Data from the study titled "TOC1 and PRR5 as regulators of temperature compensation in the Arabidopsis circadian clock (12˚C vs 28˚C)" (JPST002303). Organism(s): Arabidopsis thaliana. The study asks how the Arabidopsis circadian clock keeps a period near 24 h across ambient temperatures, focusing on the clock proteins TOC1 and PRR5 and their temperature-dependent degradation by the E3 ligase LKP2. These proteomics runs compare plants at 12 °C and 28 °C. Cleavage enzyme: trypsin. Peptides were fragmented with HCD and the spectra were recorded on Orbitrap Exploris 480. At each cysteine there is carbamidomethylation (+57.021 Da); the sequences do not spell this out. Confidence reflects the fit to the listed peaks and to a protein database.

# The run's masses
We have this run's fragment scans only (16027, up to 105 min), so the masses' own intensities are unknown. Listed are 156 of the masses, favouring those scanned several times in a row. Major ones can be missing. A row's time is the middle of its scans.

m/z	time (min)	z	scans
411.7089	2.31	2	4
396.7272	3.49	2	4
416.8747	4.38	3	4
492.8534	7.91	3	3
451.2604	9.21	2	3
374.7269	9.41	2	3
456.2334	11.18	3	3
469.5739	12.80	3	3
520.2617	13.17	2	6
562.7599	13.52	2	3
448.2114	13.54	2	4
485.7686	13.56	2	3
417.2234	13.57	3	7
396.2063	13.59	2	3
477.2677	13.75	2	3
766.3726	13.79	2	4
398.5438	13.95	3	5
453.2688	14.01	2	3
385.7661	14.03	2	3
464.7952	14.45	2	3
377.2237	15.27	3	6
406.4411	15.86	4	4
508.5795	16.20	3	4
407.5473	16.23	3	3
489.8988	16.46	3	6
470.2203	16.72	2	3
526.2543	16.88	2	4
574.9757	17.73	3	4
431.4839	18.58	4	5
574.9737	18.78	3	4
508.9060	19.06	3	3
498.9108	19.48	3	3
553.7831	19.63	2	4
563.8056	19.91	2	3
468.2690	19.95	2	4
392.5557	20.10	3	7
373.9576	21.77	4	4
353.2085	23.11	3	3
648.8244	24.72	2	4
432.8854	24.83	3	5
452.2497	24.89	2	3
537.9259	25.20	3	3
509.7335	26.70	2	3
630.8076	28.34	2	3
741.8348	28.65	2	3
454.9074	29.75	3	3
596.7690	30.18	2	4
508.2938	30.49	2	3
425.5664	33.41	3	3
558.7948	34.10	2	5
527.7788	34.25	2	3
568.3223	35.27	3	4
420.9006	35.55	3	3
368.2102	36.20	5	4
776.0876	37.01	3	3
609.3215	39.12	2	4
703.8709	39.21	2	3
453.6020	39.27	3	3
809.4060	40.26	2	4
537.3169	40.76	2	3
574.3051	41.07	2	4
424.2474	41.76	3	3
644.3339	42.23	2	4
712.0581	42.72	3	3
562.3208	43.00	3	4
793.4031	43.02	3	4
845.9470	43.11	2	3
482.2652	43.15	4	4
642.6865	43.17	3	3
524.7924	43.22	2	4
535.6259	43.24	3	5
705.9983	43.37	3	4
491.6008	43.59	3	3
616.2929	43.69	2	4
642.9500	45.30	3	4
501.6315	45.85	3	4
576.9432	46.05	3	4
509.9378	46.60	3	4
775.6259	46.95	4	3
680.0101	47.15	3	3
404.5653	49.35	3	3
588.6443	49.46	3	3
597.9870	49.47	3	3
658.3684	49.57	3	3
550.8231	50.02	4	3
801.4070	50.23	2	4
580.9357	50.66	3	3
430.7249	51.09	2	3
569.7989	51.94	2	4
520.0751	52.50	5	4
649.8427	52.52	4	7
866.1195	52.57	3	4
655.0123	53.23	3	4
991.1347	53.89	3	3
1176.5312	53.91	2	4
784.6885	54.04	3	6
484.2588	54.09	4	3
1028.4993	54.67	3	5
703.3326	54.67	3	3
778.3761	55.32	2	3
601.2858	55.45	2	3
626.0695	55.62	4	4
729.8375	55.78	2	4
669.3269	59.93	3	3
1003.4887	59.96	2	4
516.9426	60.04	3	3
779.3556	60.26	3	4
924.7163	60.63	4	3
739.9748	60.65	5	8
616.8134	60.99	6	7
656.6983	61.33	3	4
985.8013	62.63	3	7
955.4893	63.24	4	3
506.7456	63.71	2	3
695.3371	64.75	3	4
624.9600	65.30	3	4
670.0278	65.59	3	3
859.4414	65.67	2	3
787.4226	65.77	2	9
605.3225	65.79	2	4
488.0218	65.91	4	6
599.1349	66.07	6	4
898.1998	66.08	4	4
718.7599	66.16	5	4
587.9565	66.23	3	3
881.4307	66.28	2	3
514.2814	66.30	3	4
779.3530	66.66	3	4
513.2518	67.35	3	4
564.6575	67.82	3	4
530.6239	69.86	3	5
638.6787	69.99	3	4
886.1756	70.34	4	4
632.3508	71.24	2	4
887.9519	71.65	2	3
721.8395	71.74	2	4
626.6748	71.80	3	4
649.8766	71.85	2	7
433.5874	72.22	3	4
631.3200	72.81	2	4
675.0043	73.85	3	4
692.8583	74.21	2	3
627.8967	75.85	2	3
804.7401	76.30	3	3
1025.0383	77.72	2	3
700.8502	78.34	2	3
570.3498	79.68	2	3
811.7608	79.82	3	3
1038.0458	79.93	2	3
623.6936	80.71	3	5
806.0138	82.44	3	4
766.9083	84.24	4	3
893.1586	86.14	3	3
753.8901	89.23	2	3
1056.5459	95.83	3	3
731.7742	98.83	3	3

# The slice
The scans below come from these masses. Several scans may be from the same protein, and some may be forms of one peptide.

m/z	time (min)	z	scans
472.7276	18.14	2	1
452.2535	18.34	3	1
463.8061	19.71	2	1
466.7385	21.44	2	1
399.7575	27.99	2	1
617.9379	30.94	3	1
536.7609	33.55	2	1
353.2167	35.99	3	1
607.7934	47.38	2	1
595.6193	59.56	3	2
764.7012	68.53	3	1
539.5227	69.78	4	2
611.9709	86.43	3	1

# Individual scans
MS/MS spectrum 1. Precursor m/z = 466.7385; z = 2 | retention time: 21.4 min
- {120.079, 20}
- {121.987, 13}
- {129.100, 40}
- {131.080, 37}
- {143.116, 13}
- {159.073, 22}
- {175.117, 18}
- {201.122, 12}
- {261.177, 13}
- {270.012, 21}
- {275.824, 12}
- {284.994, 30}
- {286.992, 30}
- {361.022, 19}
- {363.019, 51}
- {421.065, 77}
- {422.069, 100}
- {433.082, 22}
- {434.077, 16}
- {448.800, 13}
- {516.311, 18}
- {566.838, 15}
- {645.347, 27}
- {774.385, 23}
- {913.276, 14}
Interpreted peaks: 175.117 y(1); 516.311 y(4); 645.347 y(5); 774.385 y(6); 159.073 b(2); 131.080 a(2)
Interpretation: SAEEEVLR (98%)

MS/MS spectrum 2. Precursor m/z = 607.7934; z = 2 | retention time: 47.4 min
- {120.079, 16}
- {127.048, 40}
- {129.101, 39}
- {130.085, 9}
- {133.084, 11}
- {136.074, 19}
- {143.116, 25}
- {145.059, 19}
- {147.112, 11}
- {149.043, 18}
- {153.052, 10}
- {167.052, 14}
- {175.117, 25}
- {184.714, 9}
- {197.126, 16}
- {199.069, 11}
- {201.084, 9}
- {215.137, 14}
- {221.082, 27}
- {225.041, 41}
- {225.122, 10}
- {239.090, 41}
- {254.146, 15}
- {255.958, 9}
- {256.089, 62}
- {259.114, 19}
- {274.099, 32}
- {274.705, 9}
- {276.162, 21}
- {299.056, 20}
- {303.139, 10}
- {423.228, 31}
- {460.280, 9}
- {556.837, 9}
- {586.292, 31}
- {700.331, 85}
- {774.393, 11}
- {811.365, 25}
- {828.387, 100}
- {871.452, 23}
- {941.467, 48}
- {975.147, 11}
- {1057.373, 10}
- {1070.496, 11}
Interpreted peaks: 175.117 y(1); 276.162 y(2); 423.228 y(3); 586.292 y(4); 700.331 y(5); 828.387 y(6); 941.467 y(7); 145.059 b(2); 274.099 b(3); 811.365 y(6)-NH3; 127.048 b(2)-H2O; 256.089 b(3)-H2O; 120.079 immonium F; 136.074 immonium Y
Interpretation: GSELQNYFTR (99%)

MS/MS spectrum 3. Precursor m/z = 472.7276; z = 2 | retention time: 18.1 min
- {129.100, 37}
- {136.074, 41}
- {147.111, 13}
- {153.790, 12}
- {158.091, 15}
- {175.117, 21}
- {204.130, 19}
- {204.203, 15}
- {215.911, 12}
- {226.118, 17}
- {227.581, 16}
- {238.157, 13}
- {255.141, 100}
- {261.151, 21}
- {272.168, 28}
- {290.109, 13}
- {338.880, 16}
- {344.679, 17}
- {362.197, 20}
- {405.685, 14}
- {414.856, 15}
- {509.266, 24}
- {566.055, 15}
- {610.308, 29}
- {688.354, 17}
Interpreted peaks: 147.111 y(1); 204.130 y(2); 261.151 y(3); 362.197 y(4); 509.266 y(5); 255.141 y(5)++; 610.308 y(6); 129.100 y(1)-H2O; 136.074 immonium Y
Interpretation: GNYTFTGGK (99%)

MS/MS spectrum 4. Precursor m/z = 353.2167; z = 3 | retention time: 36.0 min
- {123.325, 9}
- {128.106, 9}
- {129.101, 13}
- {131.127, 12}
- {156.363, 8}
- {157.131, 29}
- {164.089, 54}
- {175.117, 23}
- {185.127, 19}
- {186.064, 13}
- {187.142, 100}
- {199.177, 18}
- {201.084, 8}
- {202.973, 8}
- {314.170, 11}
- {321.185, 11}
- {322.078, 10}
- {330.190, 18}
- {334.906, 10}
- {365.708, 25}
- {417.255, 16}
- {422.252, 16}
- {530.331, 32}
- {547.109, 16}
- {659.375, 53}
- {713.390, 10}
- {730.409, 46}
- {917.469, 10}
Interpreted peaks: 175.117 y(1); 417.255 y(3); 530.331 y(4); 659.375 y(5); 330.190 y(5)++; 730.409 y(6); 365.708 y(6)++; 422.252 y(7)++; 321.185 y(5)-H2O++; 713.390 y(6)-NH3; 187.142 a(2); 157.131 internal LA-CO; 185.127 internal LA; 201.084 internal AE; 314.170 internal LAE
Interpretation: TLLAELNKR (99%)

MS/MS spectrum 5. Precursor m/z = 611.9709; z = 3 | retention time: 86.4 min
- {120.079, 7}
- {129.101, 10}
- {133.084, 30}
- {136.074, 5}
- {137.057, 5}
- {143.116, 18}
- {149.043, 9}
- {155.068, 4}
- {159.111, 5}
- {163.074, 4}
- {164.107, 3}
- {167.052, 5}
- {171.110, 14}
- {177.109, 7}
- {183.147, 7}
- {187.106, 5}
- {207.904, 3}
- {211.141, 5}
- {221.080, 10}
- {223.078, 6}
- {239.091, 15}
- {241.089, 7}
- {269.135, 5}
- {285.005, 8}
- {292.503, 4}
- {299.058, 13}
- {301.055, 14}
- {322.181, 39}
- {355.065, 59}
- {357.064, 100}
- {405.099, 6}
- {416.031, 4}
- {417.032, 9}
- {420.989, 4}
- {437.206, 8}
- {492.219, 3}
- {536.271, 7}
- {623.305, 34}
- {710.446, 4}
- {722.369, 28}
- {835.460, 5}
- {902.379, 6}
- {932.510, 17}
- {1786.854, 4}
Interpreted peaks: 322.181 y(2); 437.206 y(3); 536.271 y(4); 623.305 y(5); 722.369 y(6); 835.460 y(7); 932.510 y(8); 171.110 b(2); 902.379 b(8); 143.116 a(2); 405.099 internal CDE; 120.079 immonium F
Interpretation: GILDVCDEPLVSVDFR (90%)

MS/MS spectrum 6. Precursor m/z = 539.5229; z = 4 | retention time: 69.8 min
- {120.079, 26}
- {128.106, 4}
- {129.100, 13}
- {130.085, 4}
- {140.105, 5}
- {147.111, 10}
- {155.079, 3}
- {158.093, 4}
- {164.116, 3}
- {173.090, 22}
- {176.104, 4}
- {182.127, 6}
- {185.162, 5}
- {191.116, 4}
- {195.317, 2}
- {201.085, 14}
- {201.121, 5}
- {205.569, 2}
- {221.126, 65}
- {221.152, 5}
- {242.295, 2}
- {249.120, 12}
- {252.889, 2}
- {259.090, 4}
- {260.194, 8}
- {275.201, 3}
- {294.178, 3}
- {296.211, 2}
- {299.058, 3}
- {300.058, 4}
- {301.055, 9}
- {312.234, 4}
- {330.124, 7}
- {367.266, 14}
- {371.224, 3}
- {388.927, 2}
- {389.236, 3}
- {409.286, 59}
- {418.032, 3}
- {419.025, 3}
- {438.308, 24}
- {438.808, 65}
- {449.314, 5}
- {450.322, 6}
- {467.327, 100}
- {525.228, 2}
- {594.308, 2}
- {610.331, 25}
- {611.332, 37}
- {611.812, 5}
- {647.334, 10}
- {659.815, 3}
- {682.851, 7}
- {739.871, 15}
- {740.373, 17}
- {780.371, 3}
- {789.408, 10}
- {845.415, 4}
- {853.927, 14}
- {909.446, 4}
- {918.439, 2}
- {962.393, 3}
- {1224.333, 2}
Interpreted peaks: 147.111 y(1); 260.194 y(2); 389.236 y(3); 611.812 y(10)++; 647.334 y(11)++; 682.851 y(12)++; 739.871 y(13)++; 789.408 y(14)++; 853.927 y(15)++; 249.120 b(2); 129.100 y(1)-H2O; 130.085 y(1)-NH3; 371.224 y(3)-H2O; 845.415 y(15)-NH3++; 909.446 y(16)-H2O++; 221.126 a(2); 330.124 internal AEE; 120.079 immonium F; 740.373 y(13)++ isotope
Interpretation: TFAEEVNAAFRDSAEKELK (99%)

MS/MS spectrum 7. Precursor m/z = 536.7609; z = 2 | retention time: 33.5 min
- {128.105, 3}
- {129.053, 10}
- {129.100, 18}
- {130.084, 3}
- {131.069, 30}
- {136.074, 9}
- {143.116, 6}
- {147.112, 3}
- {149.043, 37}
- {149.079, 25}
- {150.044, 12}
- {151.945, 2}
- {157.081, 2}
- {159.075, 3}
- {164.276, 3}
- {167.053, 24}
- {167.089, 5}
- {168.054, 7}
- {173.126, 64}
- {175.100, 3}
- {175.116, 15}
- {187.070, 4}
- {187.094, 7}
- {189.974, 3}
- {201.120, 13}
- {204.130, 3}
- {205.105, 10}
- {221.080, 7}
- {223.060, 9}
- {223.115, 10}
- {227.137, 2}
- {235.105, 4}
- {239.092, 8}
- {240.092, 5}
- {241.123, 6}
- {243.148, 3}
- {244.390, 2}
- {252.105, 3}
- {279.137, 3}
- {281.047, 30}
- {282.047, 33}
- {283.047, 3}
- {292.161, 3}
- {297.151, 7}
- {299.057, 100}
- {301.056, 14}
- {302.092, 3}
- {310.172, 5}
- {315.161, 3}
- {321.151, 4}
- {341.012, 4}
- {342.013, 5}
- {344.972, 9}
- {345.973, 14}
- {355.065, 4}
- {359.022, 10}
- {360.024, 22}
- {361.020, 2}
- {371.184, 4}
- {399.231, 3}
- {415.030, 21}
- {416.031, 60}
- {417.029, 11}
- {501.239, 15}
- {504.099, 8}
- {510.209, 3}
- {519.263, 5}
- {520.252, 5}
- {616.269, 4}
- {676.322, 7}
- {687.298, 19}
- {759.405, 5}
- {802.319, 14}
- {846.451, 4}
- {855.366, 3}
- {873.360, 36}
Interpreted peaks: no ion series assigned
Interpretation: unidentified

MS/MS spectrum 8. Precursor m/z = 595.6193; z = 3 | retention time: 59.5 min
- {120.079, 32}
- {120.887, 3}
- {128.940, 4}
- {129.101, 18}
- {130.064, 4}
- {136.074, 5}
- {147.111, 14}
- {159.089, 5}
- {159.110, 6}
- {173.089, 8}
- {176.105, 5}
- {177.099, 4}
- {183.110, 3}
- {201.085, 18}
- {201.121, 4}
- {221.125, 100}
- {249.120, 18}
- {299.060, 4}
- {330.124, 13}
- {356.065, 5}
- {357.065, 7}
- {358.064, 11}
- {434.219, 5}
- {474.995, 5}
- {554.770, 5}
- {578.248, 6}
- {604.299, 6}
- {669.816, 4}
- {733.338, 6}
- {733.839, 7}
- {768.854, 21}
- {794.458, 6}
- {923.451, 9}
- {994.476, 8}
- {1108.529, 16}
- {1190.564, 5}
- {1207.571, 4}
Compared with scan 6, this peptide measures about 370.23 Da lighter. The peaks in common include scan 6's b(2) and y(1). Shifted by that mass, divided by the ion's charge: scan 6's y(13)++ to 554.770 (y(10)++ here), y(14)++ to 604.299 (y(11)++ here).
Interpreted peaks: 147.111 y(1); 434.219 y(4); 923.451 y(8); 994.476 y(9); 1108.529 y(10); 554.770 y(10)++; 1207.571 y(11); 604.299 y(11)++; 733.338 y(13)++; 768.854 y(14)++; 249.120 b(2); 578.248 b(5); 129.101 y(1)-H2O; 1190.564 y(11)-NH3; 221.125 a(2); 173.089 internal AE-CO; 201.085 internal AE; 330.124 internal AEE; 120.079 immonium F; 733.839 y(13)++ isotope
Interpretation: TFAEEVNAAFRDSAEK (99%)

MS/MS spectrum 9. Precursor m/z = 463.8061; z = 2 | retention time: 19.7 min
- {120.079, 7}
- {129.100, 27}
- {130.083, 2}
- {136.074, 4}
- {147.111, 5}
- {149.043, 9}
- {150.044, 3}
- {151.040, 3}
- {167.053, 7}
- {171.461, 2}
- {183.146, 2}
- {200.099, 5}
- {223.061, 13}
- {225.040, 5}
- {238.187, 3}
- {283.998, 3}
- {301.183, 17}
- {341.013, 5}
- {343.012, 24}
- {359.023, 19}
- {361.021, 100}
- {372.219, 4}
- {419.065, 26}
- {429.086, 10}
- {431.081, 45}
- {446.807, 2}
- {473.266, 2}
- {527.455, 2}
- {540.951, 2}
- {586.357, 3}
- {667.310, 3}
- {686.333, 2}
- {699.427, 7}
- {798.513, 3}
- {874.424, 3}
Interpreted peaks: 147.111 y(1); 301.183 y(3); 372.219 y(4); 473.266 y(5); 699.427 y(7); 129.100 y(1)-H2O; 130.083 y(1)-NH3
Interpretation: KVIITAPGK (45%); else KVLITAPGK (45%)
Leucine and isoleucine cannot be told apart here.

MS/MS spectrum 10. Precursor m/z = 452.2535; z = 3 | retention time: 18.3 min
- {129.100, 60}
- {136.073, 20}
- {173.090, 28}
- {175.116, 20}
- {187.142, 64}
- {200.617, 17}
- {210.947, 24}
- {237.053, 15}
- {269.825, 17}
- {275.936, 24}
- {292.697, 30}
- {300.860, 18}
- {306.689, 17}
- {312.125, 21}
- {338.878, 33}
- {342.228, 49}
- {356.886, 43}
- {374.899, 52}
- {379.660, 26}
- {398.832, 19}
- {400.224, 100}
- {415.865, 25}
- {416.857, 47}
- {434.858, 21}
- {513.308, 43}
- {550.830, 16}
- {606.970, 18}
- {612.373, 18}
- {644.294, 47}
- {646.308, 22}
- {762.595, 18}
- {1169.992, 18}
Interpreted peaks: 175.116 y(1); 400.224 y(3); 200.617 y(3)++; 644.294 y(5); 513.308 b(4); 612.373 b(5); 306.689 b(5)++
Interpretation: RIKDVVEDPQR (99%)

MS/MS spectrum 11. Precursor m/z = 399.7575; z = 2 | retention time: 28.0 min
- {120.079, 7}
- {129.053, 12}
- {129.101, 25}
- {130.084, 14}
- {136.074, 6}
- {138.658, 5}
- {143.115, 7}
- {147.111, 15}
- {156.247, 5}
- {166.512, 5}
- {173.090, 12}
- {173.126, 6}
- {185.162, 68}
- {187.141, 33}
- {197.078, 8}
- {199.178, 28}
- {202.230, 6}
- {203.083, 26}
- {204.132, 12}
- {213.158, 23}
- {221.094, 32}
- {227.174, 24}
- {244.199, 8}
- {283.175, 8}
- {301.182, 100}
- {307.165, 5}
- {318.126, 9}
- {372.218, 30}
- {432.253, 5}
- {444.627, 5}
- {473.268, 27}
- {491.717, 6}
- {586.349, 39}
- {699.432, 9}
Interpreted peaks: 147.111 y(1); 204.132 y(2); 301.182 y(3); 372.218 y(4); 473.268 y(5); 586.349 y(6); 699.432 y(7); 213.158 b(2); 129.101 y(1)-H2O; 130.084 y(1)-NH3; 283.175 y(3)-H2O; 185.162 a(2); 173.090 internal TA; 199.178 internal II-CO; 227.174 internal II
Interpretation: VIITAPGK (50%); else VLITAPGK (50%)
Leucine and isoleucine cannot be told apart here.

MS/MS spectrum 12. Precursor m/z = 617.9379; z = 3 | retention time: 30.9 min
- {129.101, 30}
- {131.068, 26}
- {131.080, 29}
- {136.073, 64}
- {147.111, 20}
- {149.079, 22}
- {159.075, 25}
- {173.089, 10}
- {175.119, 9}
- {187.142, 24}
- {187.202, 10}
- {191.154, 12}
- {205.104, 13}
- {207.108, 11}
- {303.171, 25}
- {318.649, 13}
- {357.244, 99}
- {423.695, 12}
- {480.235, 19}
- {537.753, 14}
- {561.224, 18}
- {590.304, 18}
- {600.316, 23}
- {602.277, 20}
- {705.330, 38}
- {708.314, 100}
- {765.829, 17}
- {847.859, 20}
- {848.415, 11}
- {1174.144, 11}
Interpreted peaks: 175.119 y(1); 423.695 y(6)++; 537.753 y(8)++; 602.277 y(9)++; 708.314 y(11)++; 765.829 y(12)++; 159.075 b(2); 131.080 a(2); 136.073 immonium Y
Interpretation: SAYDPDEIDEEQRER (90%)

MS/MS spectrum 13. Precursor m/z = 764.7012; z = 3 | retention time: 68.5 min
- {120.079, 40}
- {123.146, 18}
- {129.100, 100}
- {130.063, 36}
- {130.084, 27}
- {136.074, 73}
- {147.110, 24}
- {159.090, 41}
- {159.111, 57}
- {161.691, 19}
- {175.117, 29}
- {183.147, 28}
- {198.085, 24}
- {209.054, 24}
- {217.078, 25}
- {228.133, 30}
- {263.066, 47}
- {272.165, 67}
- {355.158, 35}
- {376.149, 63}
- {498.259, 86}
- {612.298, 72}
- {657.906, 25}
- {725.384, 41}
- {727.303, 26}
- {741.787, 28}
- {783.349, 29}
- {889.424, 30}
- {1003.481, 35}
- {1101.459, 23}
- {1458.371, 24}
Interpreted peaks: 175.117 y(1); 272.165 y(2); 498.259 y(4); 612.298 y(5); 725.384 y(6); 263.066 b(2); 376.149 b(3); 136.074 immonium Y
Interpretation: M(+15.99)DLLQDKSNIDDYLNPEPR (90%)

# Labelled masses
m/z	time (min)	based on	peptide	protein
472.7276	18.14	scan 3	GNYTFTGGK	POB1 (or a close relative)
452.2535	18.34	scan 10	RIKDVVEDPQR	At5g55070
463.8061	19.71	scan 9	KVIITAPGK (I or L uncertain)	GAPA1 (or a close relative)
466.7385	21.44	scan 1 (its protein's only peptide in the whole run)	SAEEEVLR	PUX8 (rests on one peptide)
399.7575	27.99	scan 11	VIITAPGK (I or L uncertain)	GAPA1 (or a close relative)
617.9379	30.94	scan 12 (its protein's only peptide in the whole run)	SAYDPDEIDEEQRER	SPT16 (rests on one peptide)
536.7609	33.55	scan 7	unlabelled	-
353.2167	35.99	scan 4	TLLAELNKR	GPN-loop GTPase 3 (A0A5S9XS00)
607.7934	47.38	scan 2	GSELQNYFTR	ABCE2
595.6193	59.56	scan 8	TFAEEVNAAFRDSAEK	GAPA1
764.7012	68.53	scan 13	M(+15.99)DLLQDKSNIDDYLNPEPR	GPN-loop GTPase 3 (A0A5S9XS00)
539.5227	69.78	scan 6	TFAEEVNAAFRDSAEKELK	GAPA1
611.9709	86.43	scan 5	GILDVCDEPLVSVDFR	GAPA1 (or a close relative)

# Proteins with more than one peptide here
- Scans 4 and 13: 2 peptides of GPN-loop GTPase 3 (C24_LOCUS17771, A0A5S9XS00). These scans cover residues 210-237 of its 306 residues.
- Scans 5, 6, 8, 9 and 11: 5 peptides of Glyceraldehyde-3-phosphate dehydrogenase GAPA1, chloroplastic (GAPA1, P25856). These scans cover residues 178-186 and 313-347 of its 396 residues. 3 of the peptides could also come from a close relative.